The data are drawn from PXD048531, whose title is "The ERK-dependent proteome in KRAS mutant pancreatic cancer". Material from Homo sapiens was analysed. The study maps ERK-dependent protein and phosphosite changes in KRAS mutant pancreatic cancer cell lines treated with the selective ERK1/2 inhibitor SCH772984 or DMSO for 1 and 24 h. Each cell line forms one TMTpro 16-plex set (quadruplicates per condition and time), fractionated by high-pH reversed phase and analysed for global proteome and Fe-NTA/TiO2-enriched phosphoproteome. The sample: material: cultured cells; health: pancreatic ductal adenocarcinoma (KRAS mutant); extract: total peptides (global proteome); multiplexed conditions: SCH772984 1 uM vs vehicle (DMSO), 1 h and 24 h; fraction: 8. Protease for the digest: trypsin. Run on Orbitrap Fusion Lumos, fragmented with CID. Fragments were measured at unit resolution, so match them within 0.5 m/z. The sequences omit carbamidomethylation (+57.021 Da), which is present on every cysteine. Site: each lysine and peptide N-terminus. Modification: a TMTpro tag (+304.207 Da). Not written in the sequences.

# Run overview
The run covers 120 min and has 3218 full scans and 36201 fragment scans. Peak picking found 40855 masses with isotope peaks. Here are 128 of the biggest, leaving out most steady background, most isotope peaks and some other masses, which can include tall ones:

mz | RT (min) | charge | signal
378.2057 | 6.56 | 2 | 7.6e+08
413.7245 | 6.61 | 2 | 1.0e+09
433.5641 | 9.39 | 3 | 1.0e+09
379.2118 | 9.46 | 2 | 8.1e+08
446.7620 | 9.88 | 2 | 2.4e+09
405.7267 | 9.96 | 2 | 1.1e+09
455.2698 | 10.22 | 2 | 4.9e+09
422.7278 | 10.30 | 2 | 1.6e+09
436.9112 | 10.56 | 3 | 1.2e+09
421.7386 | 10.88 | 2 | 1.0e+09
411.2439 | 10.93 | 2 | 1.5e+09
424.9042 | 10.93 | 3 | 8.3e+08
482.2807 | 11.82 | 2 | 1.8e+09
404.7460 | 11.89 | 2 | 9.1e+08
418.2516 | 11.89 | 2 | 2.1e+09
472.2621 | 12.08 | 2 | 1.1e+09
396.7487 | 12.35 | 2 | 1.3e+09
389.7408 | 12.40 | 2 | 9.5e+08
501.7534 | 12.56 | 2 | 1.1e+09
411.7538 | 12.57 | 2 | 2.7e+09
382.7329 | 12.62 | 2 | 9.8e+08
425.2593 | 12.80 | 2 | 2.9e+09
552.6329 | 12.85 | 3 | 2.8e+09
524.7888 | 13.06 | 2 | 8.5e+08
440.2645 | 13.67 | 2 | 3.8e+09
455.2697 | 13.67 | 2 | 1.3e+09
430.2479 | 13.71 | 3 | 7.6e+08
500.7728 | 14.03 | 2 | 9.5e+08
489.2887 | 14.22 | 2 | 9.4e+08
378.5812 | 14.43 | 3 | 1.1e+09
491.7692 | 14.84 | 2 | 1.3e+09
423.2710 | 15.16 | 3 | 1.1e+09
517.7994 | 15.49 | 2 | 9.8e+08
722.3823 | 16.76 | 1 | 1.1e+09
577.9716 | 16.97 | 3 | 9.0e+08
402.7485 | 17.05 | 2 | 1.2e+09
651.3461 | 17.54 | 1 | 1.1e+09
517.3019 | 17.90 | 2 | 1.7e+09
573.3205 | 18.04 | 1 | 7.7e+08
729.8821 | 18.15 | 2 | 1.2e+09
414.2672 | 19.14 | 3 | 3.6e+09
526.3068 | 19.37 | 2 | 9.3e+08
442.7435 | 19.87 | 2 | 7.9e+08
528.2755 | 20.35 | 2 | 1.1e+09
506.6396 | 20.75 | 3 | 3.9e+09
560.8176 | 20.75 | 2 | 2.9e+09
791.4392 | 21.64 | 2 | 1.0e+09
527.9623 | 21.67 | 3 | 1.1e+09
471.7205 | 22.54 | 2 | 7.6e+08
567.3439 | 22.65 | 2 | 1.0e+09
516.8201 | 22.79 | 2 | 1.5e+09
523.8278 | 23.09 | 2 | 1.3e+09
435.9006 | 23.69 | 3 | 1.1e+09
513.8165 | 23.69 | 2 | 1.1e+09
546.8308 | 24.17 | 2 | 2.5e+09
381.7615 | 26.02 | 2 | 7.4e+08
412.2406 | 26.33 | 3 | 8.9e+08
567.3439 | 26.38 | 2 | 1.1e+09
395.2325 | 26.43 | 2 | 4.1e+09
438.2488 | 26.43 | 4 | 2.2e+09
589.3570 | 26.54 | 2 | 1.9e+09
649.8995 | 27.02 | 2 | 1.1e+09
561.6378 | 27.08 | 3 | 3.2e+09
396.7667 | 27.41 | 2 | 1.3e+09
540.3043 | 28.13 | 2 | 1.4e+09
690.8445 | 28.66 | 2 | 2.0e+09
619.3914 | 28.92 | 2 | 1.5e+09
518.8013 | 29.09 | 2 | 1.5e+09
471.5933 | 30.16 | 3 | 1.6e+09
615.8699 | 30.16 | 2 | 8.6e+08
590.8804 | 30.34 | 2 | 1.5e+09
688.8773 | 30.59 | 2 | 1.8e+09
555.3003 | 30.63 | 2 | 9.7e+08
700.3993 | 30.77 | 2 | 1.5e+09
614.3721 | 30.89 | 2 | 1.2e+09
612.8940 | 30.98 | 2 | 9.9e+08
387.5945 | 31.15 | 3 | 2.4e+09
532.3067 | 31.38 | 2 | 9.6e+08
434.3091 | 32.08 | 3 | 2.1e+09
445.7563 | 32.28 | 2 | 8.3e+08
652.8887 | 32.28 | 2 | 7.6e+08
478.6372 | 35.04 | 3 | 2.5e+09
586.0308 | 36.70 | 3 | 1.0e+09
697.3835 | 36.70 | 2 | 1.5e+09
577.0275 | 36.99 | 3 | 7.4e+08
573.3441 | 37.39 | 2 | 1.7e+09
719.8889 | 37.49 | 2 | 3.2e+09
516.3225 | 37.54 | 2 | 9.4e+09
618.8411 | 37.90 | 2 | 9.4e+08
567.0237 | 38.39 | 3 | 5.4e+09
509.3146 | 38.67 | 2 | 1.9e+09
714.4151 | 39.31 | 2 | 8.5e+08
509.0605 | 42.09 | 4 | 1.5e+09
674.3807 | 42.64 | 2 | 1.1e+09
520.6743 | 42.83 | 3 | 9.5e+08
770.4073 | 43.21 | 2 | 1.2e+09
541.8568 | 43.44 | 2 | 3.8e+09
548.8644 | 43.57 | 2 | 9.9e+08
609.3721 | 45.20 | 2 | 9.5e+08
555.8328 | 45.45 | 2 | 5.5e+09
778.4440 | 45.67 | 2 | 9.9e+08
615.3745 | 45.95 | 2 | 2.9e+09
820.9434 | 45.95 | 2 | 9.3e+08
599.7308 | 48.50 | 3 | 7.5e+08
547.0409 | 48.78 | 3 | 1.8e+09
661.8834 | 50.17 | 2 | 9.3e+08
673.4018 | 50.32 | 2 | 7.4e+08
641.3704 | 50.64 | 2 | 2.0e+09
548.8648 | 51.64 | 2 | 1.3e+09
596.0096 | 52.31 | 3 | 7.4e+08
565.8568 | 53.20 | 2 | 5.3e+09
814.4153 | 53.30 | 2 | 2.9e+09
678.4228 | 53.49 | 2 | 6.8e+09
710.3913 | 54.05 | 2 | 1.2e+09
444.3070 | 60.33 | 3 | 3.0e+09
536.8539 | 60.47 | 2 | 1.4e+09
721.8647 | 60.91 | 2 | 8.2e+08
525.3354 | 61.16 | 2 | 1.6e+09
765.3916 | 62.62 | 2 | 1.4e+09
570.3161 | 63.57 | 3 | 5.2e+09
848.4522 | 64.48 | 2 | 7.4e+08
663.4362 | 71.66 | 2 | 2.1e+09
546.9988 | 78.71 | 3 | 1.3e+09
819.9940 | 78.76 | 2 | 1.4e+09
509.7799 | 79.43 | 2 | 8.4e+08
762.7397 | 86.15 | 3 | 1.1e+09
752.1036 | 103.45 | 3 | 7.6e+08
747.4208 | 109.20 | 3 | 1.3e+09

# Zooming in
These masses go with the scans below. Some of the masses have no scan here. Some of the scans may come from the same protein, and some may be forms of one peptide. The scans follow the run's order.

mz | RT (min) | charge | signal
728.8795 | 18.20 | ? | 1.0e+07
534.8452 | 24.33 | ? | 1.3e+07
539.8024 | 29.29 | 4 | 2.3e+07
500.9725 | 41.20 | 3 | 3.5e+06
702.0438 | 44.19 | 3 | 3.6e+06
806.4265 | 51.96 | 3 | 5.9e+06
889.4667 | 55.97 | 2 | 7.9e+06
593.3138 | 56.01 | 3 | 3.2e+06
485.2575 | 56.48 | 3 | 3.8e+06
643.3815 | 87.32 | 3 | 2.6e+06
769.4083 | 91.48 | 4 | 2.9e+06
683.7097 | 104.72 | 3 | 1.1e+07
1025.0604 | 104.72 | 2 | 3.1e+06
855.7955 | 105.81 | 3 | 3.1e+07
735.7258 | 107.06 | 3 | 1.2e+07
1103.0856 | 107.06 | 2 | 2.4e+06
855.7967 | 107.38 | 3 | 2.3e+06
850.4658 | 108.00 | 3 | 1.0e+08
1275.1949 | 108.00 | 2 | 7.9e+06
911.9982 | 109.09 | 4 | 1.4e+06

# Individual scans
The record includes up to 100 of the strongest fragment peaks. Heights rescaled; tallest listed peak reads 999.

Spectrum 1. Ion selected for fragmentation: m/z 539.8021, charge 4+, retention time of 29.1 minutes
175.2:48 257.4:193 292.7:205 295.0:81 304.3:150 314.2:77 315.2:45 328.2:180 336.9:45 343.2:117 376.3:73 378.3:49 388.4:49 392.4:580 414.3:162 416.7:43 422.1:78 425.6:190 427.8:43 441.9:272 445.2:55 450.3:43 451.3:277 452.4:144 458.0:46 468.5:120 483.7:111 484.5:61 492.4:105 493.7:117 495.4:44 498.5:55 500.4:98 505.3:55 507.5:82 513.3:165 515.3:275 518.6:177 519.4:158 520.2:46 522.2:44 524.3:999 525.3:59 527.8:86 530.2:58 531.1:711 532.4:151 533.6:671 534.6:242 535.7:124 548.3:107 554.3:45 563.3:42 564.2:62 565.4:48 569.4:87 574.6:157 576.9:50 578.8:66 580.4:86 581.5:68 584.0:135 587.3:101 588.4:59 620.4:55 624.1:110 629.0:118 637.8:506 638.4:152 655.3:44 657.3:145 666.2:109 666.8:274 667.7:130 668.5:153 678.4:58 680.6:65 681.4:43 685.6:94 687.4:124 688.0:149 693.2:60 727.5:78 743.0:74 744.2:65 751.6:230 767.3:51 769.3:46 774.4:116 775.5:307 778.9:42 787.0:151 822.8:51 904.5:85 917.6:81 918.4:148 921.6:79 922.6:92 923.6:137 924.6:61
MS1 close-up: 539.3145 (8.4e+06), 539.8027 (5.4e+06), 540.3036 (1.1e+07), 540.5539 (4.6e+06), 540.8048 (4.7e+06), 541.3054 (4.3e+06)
What each peak is: y1 +K at 451.3, y3 +PH at 685.6, y7 2+ at 507.5, y8 2+ +C at 587.3, y9 2+ +T at 637.8, y10 2+ +V at 687.4, y11 2+ +Q at 751.6, y12 2+ +A at 787.0, b1 +A at 376.3, b2 +H at 513.3, b2 2+ at 257.4, b3 2+ +A at 292.7, b4 +A at 655.3, b4 2+ at 328.2, b5 2+ +Q at 392.4, b6 2+ +V at 441.9, b7 2+ +T at 492.4, b10 2+ +CVA at 657.3
Top candidate: AHAAQVTCVAASPHK, confident
Source protein: Methylosome protein WDR77 (WDR77, Q9BQA1)

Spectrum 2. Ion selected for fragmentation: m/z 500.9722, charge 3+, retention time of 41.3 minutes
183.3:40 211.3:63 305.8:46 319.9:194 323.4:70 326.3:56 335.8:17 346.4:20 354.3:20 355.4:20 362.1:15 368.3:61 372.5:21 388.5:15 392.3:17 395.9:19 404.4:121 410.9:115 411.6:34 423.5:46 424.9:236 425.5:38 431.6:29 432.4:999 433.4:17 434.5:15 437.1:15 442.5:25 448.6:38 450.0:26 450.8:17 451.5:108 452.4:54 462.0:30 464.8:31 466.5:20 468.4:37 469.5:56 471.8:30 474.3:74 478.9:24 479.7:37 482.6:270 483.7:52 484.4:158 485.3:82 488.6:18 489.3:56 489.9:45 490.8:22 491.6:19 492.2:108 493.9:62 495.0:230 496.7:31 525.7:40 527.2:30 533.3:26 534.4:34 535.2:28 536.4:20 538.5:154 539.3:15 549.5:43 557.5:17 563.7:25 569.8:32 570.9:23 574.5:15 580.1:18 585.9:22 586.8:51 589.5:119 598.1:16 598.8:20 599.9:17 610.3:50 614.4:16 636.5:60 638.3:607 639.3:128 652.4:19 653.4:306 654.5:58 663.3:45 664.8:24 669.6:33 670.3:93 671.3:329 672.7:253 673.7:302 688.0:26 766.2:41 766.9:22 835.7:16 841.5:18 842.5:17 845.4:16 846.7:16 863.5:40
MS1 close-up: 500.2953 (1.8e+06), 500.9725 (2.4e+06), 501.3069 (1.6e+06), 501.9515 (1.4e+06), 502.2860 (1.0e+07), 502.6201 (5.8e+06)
What each peak is: y1 +K at 451.5, y2 +S at 538.5, y3 +D at 653.4, y5 2+ +PL at 432.4, b1 +V at 404.4, b3 +PH at 638.3, b3 2+ at 319.9, b5 2+ +PL at 424.9, b6 2+ +D at 482.6, y6-H2O 2+ or y6-NH3 2+ at 492.2, y2 iso1 at 539.3, b3 iso1 at 639.3, y3 iso1 at 654.5
Top candidate: VPHPLDSK, confident
Source protein: Mediator of RNA polymerase II transcription subunit 13-like (MED13L, Q71F56)

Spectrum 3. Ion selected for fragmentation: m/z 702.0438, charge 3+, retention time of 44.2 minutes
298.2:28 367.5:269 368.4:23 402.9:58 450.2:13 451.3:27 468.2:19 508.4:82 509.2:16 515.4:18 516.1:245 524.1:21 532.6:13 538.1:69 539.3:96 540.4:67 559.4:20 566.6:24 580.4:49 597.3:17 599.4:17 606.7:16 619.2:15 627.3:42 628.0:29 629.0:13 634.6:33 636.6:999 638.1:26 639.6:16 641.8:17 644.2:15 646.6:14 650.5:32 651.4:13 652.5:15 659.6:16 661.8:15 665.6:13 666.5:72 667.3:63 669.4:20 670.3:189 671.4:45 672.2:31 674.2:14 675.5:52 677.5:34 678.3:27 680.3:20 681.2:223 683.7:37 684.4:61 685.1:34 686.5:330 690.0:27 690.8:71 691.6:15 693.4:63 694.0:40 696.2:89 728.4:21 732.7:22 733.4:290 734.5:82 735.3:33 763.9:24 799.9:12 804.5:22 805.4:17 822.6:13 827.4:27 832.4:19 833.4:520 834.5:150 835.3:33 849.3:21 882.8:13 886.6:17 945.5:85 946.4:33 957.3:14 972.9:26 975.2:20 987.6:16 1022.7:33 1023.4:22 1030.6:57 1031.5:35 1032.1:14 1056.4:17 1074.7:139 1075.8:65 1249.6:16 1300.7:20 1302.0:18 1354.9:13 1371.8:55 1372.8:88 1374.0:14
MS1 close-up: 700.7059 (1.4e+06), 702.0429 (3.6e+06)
What each peak is: y1 +K at 451.3, y2 +G at 508.4, y4 +PQ at 733.4, y4 2+ at 367.5, y5 +A at 804.5, y7 +PE at 1030.6, y7 2+ at 516.1, y8 2+ +S at 559.4, b5 at 833.4, b8 +PGS at 1074.7, b8 2+ at 538.1, b10 +PE at 1300.7, b11 +A at 1371.8, b11 2+ at 686.5, y10 2+ or y3 at 636.6, parent-H2O 3+ at 696.2, y2 iso1 at 509.2, y4 iso1 at 734.5, b5 iso1 at 834.5, y7 iso1 at 1031.5, b8 iso1 at 1075.8
Top candidate: VNDAEPGSPEAPQGK, confident
Source protein: ATP-dependent RNA helicase DDX51 (DDX51, Q8N8A6)

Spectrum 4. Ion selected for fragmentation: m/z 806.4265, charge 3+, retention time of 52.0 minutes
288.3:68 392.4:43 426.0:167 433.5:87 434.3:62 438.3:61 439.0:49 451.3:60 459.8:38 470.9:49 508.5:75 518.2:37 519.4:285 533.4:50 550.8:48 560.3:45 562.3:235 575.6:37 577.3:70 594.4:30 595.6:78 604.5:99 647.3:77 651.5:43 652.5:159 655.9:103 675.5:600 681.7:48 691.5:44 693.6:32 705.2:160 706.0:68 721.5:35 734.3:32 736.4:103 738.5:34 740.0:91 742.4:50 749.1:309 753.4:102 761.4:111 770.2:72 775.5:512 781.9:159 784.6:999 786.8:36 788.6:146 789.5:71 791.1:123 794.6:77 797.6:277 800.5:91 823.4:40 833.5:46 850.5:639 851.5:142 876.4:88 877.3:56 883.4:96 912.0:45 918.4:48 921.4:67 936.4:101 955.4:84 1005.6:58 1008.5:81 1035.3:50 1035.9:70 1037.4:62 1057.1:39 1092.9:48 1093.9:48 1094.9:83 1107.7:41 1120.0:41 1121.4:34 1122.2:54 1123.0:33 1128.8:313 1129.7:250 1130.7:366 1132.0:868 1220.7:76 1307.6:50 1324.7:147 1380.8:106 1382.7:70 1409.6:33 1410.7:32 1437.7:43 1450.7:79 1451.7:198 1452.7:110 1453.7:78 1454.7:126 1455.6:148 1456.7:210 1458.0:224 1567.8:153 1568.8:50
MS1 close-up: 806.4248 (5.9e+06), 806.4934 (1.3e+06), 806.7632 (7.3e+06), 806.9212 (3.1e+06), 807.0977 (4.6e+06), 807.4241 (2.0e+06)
What each peak is: y1 +K at 451.3, y2 +G at 508.5, y3 +S at 595.6, y4 +G at 652.5, y5 +T at 753.4, y6 +P at 850.5, y6 2+ at 426.0, y8 +SA at 1008.5, y9 +V at 1107.7, y11 +LC at 1380.8, y15 2+ at 918.4, b4 at 738.5, b7 +PSD at 1037.4, b7 2+ at 519.4, b9 2+ +LC at 655.9, b10 +V at 1409.6, b10 2+ at 705.2, b11 2+ +S at 749.1, b12 +A at 1567.8, b12 2+ at 784.6, b14 2+ +PT at 883.4, b15 2+ +G at 912.0, b16 2+ +S at 955.4, y1-H2O at 433.5, y5-NH3 at 736.4, b4-NH3 at 721.5, b12-H2O 2+ at 775.5, parent-H2O 3+ at 800.5, y6 iso1 at 851.5, b10 iso1 at 1410.7, b12 iso1 at 1568.8
Top candidate: GGYRPSDLCVSAPTGSGK, confident
Source protein: ATP-dependent RNA helicase DDX51 (DDX51, Q8N8A6)

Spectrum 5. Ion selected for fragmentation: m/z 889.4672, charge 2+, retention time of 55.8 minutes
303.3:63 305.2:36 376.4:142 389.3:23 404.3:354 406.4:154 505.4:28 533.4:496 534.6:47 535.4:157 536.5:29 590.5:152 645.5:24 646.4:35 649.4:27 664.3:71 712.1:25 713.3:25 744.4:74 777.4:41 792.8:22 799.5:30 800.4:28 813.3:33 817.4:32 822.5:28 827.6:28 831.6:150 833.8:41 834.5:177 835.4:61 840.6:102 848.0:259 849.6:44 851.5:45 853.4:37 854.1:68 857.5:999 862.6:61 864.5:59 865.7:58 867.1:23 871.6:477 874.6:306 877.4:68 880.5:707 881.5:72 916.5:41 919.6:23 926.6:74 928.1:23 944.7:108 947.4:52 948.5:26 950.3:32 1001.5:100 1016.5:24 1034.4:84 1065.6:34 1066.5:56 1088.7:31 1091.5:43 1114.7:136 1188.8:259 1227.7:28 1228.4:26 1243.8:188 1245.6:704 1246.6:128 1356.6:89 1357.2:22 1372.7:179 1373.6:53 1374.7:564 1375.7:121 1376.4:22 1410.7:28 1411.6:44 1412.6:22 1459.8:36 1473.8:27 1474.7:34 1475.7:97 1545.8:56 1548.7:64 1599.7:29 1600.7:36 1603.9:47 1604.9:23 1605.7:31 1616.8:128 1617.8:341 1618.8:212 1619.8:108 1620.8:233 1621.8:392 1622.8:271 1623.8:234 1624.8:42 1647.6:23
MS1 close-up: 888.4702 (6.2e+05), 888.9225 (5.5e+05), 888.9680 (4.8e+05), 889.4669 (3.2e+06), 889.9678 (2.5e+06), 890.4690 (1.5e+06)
What each peak is: y4 at 406.4, y5 +E at 535.4, y6 +E at 664.3, y7 +L at 777.4, y8 +G at 834.5, y10 +SL at 1034.4, y12 +PG at 1188.8, y13 +G at 1245.6, y14 +E at 1374.7, b1 +V at 404.3, b2 +E at 533.4, b3 +G at 590.5, b5 +PG at 744.4, b6 +S at 831.6, b7 +L at 944.7, b8 +G at 1001.5, b9 +L at 1114.7, b10 +E at 1243.8, b11 +E at 1372.7, b12 +S at 1459.8, b14 +GS at 1603.9, y6-H2O at 646.4, y8-NH3 at 817.4, y10-H2O at 1016.5, y13-H2O at 1227.7, b7-H2O at 926.6, a1 at 376.4, a2 at 505.4, parent-H2O 2+ at 880.5, b2 iso1 at 534.6, y5 iso1 at 536.5, y8 iso1 at 835.4, y13 iso1 at 1246.6, b11 iso1 at 1373.6, y14 iso1 at 1375.7, b14 iso1 at 1604.9
Top candidate: VEGPGSLGLEESGSR, confident
Source protein: Nuclear inhibitor of protein phosphatase 1 (PPP1R8, Q12972)

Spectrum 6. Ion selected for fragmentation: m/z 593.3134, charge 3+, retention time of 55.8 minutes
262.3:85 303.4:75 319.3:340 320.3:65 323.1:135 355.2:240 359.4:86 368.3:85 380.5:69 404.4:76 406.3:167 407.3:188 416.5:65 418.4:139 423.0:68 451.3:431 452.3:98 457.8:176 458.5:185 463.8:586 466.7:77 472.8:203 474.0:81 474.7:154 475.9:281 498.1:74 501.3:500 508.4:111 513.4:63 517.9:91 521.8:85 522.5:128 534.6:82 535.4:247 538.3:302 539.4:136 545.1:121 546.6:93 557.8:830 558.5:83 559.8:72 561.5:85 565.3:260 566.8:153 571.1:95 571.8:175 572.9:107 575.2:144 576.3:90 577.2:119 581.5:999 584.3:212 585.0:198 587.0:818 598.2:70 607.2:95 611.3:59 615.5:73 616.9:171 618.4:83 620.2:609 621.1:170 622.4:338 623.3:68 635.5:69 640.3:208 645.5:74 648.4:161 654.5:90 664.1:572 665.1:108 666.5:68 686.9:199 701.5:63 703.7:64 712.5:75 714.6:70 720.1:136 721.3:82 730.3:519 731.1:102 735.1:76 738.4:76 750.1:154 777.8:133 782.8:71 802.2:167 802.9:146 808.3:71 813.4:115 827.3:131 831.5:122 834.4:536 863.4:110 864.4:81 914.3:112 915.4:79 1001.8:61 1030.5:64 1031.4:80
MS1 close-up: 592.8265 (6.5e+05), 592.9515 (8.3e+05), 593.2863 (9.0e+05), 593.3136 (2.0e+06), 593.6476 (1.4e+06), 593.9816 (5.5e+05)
The same neutral mass as scan 5, at another charge and at about the same time. Shared peaks include scan 5's b1, b6, y4, y5, y6 and y8.
What each peak is: y2 +SR at 262.3, y3 +G at 319.3, y4 +S at 406.3, y5 +E at 535.4, y6 +E at 664.1, y8 +GL at 834.4, y10 2+ +SL at 517.9, y11 2+ +G at 546.6, b1 +V at 404.4, b6 at 831.5, b7 2+ +L at 472.8, b8 2+ +G at 501.3, b9 2+ +L at 557.8, b10 2+ +E at 622.4, b11 2+ +E at 686.9, b12 2+ +S at 730.3, b6-H2O at 813.4, b7-H2O 2+ at 463.8, y6 iso1 at 665.1
Top candidate: VEGPGSLGLEESGSR, confident
Source protein: Nuclear inhibitor of protein phosphatase 1 (PPP1R8, Q12972)

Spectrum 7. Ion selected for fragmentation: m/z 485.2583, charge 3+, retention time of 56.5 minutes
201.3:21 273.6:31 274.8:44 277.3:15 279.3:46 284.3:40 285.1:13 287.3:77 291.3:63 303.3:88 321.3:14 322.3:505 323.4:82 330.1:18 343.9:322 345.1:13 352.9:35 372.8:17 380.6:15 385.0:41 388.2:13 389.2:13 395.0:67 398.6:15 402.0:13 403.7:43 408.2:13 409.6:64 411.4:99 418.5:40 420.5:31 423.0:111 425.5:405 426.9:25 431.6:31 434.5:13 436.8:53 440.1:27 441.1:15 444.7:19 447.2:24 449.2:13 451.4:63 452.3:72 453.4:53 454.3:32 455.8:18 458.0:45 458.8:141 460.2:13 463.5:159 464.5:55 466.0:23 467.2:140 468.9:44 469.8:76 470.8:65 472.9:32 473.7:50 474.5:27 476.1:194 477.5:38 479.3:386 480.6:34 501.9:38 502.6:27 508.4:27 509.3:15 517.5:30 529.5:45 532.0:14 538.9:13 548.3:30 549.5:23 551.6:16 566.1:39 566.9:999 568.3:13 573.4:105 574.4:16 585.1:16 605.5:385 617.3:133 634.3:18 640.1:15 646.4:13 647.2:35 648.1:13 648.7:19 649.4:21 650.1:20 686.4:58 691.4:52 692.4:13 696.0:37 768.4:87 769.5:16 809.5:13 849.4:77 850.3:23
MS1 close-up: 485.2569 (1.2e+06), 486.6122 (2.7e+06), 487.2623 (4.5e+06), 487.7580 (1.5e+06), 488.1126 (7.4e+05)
What each peak is: y2 +FR at 322.3, y5 +PAD at 605.5, y5 2+ at 303.3, y6 +Y at 768.4, b2 +MH at 573.4, b3 +L at 686.4, b3 2+ at 343.9, b4 2+ +Y at 425.5, b7 2+ +PAD at 566.9, parent-H2O 3+ at 479.3, b2 iso1 at 574.4, y6 iso1 at 769.5
Top candidate: MHLYPADFR, confident
Source protein: Zinc finger protein 511 (ZNF511, Q8NB15)

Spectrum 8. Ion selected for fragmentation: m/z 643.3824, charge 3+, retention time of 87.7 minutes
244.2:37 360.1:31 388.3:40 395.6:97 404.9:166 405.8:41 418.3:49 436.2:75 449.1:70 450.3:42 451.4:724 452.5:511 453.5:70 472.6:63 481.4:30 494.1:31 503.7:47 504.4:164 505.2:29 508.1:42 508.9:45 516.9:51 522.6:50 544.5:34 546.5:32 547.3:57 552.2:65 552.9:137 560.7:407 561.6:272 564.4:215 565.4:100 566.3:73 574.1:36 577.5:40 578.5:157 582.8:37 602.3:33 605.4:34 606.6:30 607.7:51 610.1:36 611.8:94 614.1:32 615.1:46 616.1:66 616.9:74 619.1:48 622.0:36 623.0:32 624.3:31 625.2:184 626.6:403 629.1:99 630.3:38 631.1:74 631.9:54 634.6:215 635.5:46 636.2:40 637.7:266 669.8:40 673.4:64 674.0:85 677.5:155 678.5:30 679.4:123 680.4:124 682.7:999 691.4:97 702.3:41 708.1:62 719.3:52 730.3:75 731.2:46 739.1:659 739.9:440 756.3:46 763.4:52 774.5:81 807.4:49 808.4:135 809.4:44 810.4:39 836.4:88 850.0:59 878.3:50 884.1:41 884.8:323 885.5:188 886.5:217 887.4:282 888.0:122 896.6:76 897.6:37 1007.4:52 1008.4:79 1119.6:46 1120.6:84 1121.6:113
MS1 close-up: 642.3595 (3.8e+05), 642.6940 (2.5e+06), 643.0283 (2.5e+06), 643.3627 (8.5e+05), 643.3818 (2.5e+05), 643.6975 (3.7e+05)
What each peak is: y1 +K at 451.4, y2 +L at 564.4, y3 +I at 677.5, y4 +M at 808.4, y6 +R(cit)R at 1121.6, b4 at 679.4, b5 +Q at 807.4, b7 +R(cit)R at 1120.6, b7 2+ at 560.7, b8 2+ +M at 626.6, b9 2+ +I at 682.7, b10 2+ +L at 739.1, b9-H2O 2+ at 674.0, parent-H2O 3+ at 637.7, y2 iso1 at 565.4, y3 iso1 at 678.5, y4 iso1 at 809.4
Top candidate: YGPGQR(cit)RMILK, fairly confident / YGPGQRR(cit)MILK, doubtful
Source protein: ATP-dependent RNA helicase DDX51 (DDX51, Q8N8A6)

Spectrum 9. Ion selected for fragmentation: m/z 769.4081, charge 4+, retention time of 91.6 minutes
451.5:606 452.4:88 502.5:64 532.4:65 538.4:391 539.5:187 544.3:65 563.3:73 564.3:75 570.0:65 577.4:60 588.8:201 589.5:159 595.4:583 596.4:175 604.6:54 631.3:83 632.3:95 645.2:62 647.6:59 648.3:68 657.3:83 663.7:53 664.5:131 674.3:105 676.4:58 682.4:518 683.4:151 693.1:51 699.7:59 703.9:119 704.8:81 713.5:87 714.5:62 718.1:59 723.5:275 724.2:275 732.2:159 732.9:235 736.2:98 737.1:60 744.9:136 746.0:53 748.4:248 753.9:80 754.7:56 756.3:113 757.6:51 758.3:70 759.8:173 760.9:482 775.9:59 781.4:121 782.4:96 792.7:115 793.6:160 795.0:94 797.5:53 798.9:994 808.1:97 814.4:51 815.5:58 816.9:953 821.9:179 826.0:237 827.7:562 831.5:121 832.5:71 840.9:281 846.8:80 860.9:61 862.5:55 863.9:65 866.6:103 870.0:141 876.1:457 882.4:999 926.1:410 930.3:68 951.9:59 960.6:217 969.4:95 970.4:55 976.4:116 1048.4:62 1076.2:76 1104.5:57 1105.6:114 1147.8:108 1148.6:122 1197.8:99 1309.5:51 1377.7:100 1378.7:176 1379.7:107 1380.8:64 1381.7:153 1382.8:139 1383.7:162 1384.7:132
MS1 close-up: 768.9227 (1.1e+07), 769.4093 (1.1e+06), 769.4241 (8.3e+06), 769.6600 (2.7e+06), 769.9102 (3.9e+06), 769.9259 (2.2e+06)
What each peak is: y1 +K at 451.5, y2 +S at 538.4, y3 +G at 595.4, y4 +S at 682.4, y5 +V at 781.4, y12 2+ at 713.5, y23 3+ at 870.0, b8 2+ at 632.3, b11 2+ +TVS at 775.9, b13 2+ +VL at 882.4, b15 2+ +SS at 969.4, b19 2+ at 1147.8, y3-H2O at 577.4, y4-H2O at 664.5, b4-H2O at 831.5, y1 iso1 at 452.4, y3 iso1 at 596.4, y4 iso1 at 683.4, b4-H2O iso1 at 832.5
Top candidate: YEHDDIVSTVSVLSSGTQAVSGSK, confident
Source protein: Methylosome protein WDR77 (WDR77, Q9BQA1)

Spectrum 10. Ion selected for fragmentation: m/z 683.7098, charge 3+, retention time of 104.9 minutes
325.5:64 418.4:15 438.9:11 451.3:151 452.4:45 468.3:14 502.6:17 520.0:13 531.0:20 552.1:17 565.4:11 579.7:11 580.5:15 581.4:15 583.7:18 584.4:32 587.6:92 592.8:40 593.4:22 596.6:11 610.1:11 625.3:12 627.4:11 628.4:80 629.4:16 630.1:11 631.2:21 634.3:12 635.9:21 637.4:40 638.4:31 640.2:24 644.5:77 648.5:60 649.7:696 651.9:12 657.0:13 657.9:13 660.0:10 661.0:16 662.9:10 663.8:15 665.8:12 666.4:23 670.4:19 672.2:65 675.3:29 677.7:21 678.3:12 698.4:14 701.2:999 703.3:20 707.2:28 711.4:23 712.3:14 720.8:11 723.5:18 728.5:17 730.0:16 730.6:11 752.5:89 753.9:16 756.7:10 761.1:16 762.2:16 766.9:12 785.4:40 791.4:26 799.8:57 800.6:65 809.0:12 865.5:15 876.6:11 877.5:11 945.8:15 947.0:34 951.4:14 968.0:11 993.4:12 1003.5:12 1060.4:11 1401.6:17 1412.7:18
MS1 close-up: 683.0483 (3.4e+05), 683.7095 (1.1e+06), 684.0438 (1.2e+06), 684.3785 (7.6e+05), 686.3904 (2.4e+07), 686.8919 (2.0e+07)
What each peak is: y1 +K at 451.3, y3 +PT at 649.7, y3 2+ at 325.5, b6 2+ at 531.0, b7 2+ +I at 587.6, b8 2+ +N at 644.5, b9 2+ +I at 701.2, b11 2+ +PT at 799.8, y1 iso1 at 452.4
Top candidate: YPCFMGINIPTK, confident
Source protein: Amidophosphoribosyltransferase (PPAT, Q06203)

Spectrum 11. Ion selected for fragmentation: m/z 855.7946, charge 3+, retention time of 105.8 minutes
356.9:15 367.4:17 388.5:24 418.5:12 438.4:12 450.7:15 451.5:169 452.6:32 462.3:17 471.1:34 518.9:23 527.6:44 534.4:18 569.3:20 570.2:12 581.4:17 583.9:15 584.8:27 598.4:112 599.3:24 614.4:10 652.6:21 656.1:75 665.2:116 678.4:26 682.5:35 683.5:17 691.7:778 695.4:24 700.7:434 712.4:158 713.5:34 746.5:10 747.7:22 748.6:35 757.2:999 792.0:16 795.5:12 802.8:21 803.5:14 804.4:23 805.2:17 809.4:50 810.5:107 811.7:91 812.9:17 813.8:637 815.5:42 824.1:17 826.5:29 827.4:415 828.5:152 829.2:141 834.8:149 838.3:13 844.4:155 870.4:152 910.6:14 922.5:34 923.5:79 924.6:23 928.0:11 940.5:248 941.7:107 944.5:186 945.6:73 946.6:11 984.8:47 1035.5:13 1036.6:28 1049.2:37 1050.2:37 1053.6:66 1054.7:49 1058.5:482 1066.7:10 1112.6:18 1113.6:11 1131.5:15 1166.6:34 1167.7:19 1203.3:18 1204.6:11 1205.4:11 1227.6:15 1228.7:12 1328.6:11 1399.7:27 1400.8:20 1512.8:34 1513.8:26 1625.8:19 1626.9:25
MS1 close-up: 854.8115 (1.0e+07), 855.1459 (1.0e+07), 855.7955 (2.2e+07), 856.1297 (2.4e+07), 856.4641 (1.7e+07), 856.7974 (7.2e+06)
What each peak is: y1 +K at 451.5, y2 +M(ox) at 598.4, y3 +N at 712.4, y4 +D at 827.4, y5 +L at 940.5, y6 +L at 1053.6, y7 +L at 1166.6, b4 at 815.5, b5 +E at 944.5, b8 +PAD at 1227.6, b9 2+ +T at 665.2, b10 +A at 1399.7, b10 2+ at 700.7, b11 +L at 1512.8, b11 2+ at 757.2, b12 2+ +L at 813.8, b13 2+ +L at 870.4, b16 2+ +DNM(ox) at 1058.5, y3-NH3 at 695.4, y4-H2O at 809.4, y4-NH3 at 810.5, y5-H2O at 922.5, y5-NH3 at 923.5, y6-NH3 at 1036.6, b10-H2O 2+ at 691.7, b12-H2O 2+ at 804.4, b16-H2O 2+ at 1049.2, y1 iso1 at 452.6, y2 iso1 at 599.3, y3 iso1 at 713.5, y4 iso1 at 828.5, y5-NH3 iso1 at 924.6, b5 iso1 at 945.6, y6 iso1 at 1054.7, y7 iso1 at 1167.7, b8 iso1 at 1228.7, b10 iso1 at 1400.8, b11 iso1 at 1513.8
Top candidate: LYAYEPADTALLLDNM(ox)K, confident
Source protein: Anterior gradient protein 2 homolog (AGR2, O95994)

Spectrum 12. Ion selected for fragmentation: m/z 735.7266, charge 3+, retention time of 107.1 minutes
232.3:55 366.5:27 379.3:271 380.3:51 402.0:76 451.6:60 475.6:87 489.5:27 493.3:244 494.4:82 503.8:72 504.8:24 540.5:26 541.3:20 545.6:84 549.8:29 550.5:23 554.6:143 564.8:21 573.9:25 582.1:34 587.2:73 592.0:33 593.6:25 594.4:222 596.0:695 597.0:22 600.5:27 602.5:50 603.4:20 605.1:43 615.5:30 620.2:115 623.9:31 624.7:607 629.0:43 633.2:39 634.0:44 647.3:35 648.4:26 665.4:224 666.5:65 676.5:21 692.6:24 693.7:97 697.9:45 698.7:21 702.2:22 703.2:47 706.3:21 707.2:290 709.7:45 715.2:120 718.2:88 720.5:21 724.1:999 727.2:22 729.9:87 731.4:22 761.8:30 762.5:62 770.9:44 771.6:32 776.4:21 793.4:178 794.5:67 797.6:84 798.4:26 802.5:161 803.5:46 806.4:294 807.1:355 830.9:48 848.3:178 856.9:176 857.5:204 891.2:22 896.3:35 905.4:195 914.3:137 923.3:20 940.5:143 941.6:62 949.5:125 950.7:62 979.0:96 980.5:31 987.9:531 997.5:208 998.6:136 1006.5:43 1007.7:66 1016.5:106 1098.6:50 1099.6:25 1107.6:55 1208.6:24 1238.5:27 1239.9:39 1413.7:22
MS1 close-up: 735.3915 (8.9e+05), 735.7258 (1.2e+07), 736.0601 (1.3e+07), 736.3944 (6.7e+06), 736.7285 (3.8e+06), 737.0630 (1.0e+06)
What each peak is: y2 +GR at 232.3, y3 +F at 379.3, y4 +N at 493.3, y5 +T at 594.4, y6 +A at 665.4, y7 +Q at 793.4, y8 +F at 940.5, y9 +G at 997.5, y10 +T at 1098.6, y10 2+ at 549.8, b3 +ALL at 602.5, b4 +E at 731.4, b6 +AF at 949.5, b8 +GT at 1107.6, b9 +T at 1208.6, b11 2+ +GF at 707.2, b12 2+ +Q at 770.9, b13 2+ +A at 806.4, b14 2+ +T at 856.9, b15 2+ +N at 914.3, b16 2+ +F at 987.9, b17 2+ +G at 1016.5, y7-NH3 at 776.4, b9-H2O 2+ at 596.0, b10-H2O 2+ at 624.7, b13-H2O 2+ at 797.6, b14-H2O 2+ at 848.3, b5 or y15 2+ at 802.5, parent-H2O 3+ at 729.9, y3 iso1 at 380.3, y4 iso1 at 494.4, b3 iso1 at 603.4, y6 iso1 at 666.5, y7 iso1 at 794.5, y8 iso1 at 941.6, b6 iso1 at 950.7, y9 iso1 at 998.6, y10 iso1 at 1099.6
Top candidate: ALLEAFGTTGFQATNFGR, confident
Source protein: Deoxyhypusine synthase (DHPS, P49366)

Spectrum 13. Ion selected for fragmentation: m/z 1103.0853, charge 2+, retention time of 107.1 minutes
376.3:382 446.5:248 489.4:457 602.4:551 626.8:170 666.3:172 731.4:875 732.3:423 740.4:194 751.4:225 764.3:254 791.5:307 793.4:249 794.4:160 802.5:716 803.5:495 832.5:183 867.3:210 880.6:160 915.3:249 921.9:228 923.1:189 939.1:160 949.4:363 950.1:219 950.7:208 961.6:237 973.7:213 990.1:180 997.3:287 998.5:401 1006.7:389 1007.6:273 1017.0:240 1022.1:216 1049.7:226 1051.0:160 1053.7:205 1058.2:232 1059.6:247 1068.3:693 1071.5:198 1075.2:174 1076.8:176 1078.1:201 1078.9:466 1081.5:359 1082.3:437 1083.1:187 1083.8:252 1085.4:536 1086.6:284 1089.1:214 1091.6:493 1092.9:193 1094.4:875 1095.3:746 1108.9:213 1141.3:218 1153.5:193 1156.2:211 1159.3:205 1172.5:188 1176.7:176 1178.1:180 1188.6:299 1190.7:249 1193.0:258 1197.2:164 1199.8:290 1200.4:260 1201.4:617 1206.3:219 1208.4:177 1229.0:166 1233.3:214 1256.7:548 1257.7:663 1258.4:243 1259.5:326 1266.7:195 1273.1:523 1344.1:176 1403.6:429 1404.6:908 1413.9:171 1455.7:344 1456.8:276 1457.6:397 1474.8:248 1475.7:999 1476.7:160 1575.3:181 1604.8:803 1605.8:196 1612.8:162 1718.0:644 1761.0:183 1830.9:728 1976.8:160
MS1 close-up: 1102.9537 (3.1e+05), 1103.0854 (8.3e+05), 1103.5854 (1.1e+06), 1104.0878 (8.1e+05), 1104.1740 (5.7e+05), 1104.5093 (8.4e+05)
Same neutral mass as scan 12, at another charge and at about the same time. The peaks in common include scan 12's b3, b4, b6, y7 and y9.
What each peak is: y7 at 793.4, y9 +GF at 997.3, y12 +GTT at 1256.7, y13 +F at 1403.6, y14 +A at 1474.8, b1 +A at 376.3, b2 +L at 489.4, b3 +L at 602.4, b4 +E at 731.4, b5 +A at 802.5, b6 +F at 949.4, b7 +G at 1006.7, b9-H2O at 1190.7, parent-H2O 2+ at 1094.4, b4 iso1 at 732.3, y7 iso1 at 794.4, b7 iso1 at 1007.6
Top candidate: ALLEAFGTTGFQATNFGR, confident
Source protein: Deoxyhypusine synthase (DHPS, P49366)

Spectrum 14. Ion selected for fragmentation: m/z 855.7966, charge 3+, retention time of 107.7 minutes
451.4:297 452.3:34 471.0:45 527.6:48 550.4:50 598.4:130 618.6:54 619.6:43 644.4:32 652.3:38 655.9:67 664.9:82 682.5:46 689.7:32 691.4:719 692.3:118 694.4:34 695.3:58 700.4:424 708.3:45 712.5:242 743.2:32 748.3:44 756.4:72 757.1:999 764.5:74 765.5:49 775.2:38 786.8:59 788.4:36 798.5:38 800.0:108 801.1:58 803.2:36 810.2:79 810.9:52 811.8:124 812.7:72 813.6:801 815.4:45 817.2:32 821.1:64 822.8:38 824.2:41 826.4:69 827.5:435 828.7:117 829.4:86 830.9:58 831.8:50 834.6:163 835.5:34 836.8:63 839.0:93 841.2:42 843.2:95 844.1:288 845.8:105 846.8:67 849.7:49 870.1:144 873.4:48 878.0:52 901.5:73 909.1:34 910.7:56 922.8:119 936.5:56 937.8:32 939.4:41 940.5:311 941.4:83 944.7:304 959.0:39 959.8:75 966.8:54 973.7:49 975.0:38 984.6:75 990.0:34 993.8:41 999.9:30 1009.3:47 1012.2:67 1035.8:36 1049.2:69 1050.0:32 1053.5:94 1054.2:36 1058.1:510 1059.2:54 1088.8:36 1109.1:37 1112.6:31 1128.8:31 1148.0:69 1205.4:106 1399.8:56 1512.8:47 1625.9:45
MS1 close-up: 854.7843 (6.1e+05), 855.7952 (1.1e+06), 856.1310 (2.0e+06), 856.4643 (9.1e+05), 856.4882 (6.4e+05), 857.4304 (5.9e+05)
The same precursor as scan 11, but 2 min later. Shared peaks include that scan's b13 2+, b16 2+, y1, y2, y3, y4, y5 and y6.
What each peak is: y1 +K at 451.4, y2 +M(ox) at 598.4, y3 +N at 712.5, y4 +D at 827.5, y5 +L at 940.5, y6 +L at 1053.5, y12 2+ at 811.8, b3 +LYA at 652.3, b5 +YE at 944.7, b7 +PA at 1112.6, b9 2+ +DT at 664.9, b10 +A at 1399.8, b10 2+ at 700.4, b11 +L at 1512.8, b11 2+ at 757.1, b12 +L at 1625.9, b12 2+ at 813.6, b13 2+ +L at 870.1, b16 2+ +DNM(ox) at 1058.1, y3-H2O at 694.4, b10-H2O 2+ at 691.4, y1 iso1 at 452.3, y4 iso1 at 828.7, y5 iso1 at 941.4
Top candidate: LYAYEPADTALLLDNM(ox)K, confident
Source protein: Anterior gradient protein 2 homolog (AGR2, O95994)

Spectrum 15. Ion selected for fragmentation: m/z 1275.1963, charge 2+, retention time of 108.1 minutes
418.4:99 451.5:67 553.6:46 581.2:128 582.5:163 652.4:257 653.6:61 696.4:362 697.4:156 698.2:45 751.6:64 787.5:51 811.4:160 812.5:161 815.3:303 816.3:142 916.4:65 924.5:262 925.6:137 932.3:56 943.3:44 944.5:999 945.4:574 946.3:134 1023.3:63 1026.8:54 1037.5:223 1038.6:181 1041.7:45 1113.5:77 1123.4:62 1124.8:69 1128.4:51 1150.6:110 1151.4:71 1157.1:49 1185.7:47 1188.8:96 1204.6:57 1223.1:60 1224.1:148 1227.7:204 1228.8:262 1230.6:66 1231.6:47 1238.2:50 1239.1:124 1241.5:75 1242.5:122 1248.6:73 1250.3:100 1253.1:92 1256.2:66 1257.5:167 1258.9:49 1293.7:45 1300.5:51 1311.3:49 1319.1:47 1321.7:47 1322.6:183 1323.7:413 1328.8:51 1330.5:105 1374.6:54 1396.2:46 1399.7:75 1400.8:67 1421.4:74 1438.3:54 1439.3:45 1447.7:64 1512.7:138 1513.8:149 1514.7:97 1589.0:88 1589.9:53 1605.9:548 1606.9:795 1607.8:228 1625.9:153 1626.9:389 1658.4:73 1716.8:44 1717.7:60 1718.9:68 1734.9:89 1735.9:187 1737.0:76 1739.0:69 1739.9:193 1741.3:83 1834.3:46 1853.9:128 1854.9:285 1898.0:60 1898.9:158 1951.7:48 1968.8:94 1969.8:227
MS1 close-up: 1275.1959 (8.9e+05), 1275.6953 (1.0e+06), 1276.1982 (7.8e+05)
Against scan 11, this peptide measures about 15.98 Da lighter. Recurring here: that scan's b4, b5, b8, b10 and b11. Shifted by that mass: scan 11's y2 to 582.5, y3 to 696.4, y4 to 811.4, y5 to 924.5, y6 to 1037.5.
What each peak is: y2 +MK at 582.5, y3 +N at 696.4, y4 +D at 811.4, y5 +L at 924.5, y6 +L at 1037.5, y7 +L at 1150.6, y9 +TA at 1322.6, y12 +PAD at 1605.9, y13 +E at 1734.9, y14 +Y at 1898.0, b1 +L at 418.4, b2 +Y at 581.2, b3 +A at 652.4, b4 +Y at 815.3, b5 +E at 944.5, b8 +PAD at 1227.7, b9 +T at 1328.8, b10 +A at 1399.7, b11 +L at 1512.7, b12 +L at 1625.9, b13 +L at 1739.0, b14 +D at 1853.9, y8-NH3 at 1204.6, a4 at 787.5, a5 at 916.4, b3 iso1 at 653.6, y3 iso1 at 697.4, b4 iso1 at 816.3, y5 iso1 at 925.6, b5 iso1 at 945.4, y6 iso1 at 1038.6, b10 iso1 at 1400.8, b11 iso1 at 1513.8
Top candidate: LYAYEPADTALLLDNMK, confident
Source protein: Anterior gradient protein 2 homolog (AGR2, O95994)

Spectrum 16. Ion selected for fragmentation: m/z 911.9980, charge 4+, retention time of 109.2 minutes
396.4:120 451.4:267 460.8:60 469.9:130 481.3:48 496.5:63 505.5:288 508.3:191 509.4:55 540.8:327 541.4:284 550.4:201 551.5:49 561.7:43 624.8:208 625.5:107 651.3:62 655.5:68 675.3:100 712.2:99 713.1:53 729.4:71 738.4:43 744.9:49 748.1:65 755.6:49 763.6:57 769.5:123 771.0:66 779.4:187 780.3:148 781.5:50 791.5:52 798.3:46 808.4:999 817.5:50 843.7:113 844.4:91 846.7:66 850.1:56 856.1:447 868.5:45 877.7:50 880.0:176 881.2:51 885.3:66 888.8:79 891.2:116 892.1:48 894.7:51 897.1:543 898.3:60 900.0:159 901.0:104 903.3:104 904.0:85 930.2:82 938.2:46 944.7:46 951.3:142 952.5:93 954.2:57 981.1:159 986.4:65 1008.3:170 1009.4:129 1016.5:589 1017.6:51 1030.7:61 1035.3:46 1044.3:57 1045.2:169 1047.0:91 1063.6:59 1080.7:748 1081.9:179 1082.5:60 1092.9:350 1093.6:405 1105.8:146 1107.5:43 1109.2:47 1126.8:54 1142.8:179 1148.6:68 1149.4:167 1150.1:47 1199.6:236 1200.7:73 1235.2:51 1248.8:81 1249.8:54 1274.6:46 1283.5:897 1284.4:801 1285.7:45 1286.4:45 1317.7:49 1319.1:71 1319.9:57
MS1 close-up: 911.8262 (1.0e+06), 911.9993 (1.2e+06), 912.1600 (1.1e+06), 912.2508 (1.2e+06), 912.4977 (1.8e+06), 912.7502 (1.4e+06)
What each peak is: y1 +K at 451.4, y2 +G at 508.3, y3 +F at 655.5, y5 +GG at 769.5, y10 at 1248.8, y14 2+ at 808.4, y15 2+ +A at 843.7, y18 2+ +EEA at 1008.3, y24 2+ at 1283.5, b4 at 651.3, b5 +S at 738.4, b9 at 1080.7, b19 2+ at 1016.5, b21 2+ +GP at 1092.9, b23 2+ +LV at 1199.6, y2 iso1 at 509.4, b9 iso1 at 1081.9, y10 iso1 at 1249.8
Top candidate: STSASAEAAPDGPALEEAAGPLVPGLVLGGFGK, confident
Source protein: ATP-dependent RNA helicase DDX51 (DDX51, Q8N8A6)

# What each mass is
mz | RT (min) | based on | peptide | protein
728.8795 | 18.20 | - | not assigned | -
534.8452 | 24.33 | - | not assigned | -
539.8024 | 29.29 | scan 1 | AHAAQVTCVAASPHK | WDR77
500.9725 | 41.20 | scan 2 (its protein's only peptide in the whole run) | VPHPLDSK | MED13L (rests on one peptide)
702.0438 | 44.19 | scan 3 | VNDAEPGSPEAPQGK | DDX51
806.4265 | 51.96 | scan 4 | GGYRPSDLCVSAPTGSGK | DDX51
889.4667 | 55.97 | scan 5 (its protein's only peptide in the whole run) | VEGPGSLGLEESGSR | PPP1R8 (rests on one peptide)
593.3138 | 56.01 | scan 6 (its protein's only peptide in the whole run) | VEGPGSLGLEESGSR | PPP1R8 (rests on one peptide)
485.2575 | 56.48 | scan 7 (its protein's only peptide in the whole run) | MHLYPADFR | ZNF511 (rests on one peptide)
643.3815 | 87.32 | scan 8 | YGPGQR(cit)RMILK (site uncertain) | DDX51
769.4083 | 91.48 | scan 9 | YEHDDIVSTVSVLSSGTQAVSGSK | WDR77
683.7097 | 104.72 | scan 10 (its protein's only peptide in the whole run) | YPCFMGINIPTK | PPAT (rests on one peptide)
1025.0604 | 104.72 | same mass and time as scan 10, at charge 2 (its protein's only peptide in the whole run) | YPCFMGINIPTK | PPAT (rests on one peptide)
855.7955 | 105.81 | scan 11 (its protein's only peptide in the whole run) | LYAYEPADTALLLDNM(ox)K | AGR2 (rests on one peptide)
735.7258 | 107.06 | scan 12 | ALLEAFGTTGFQATNFGR | DHPS
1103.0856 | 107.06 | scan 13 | ALLEAFGTTGFQATNFGR | DHPS
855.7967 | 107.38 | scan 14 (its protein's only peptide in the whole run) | LYAYEPADTALLLDNM(ox)K | AGR2 (rests on one peptide)
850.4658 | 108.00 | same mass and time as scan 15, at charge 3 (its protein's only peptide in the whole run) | LYAYEPADTALLLDNMK | AGR2 (rests on one peptide)
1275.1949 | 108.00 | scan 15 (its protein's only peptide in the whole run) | LYAYEPADTALLLDNMK | AGR2 (rests on one peptide)
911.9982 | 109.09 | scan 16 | STSASAEAAPDGPALEEAAGPLVPGLVLGGFGK | DDX51

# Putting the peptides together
- Scans 1 and 9: 2 peptides of Methylosome protein WDR77 (WDR77, Q9BQA1). These scans cover residues 122-145 and 165-179 of its 342 residues.
- Scans 3, 4, 8 and 16: 4 peptides of ATP-dependent RNA helicase DDX51 (DDX51, Q8N8A6). These scans cover residues 76-90, 136-168, 245-262 and 539-549 of its 666 residues.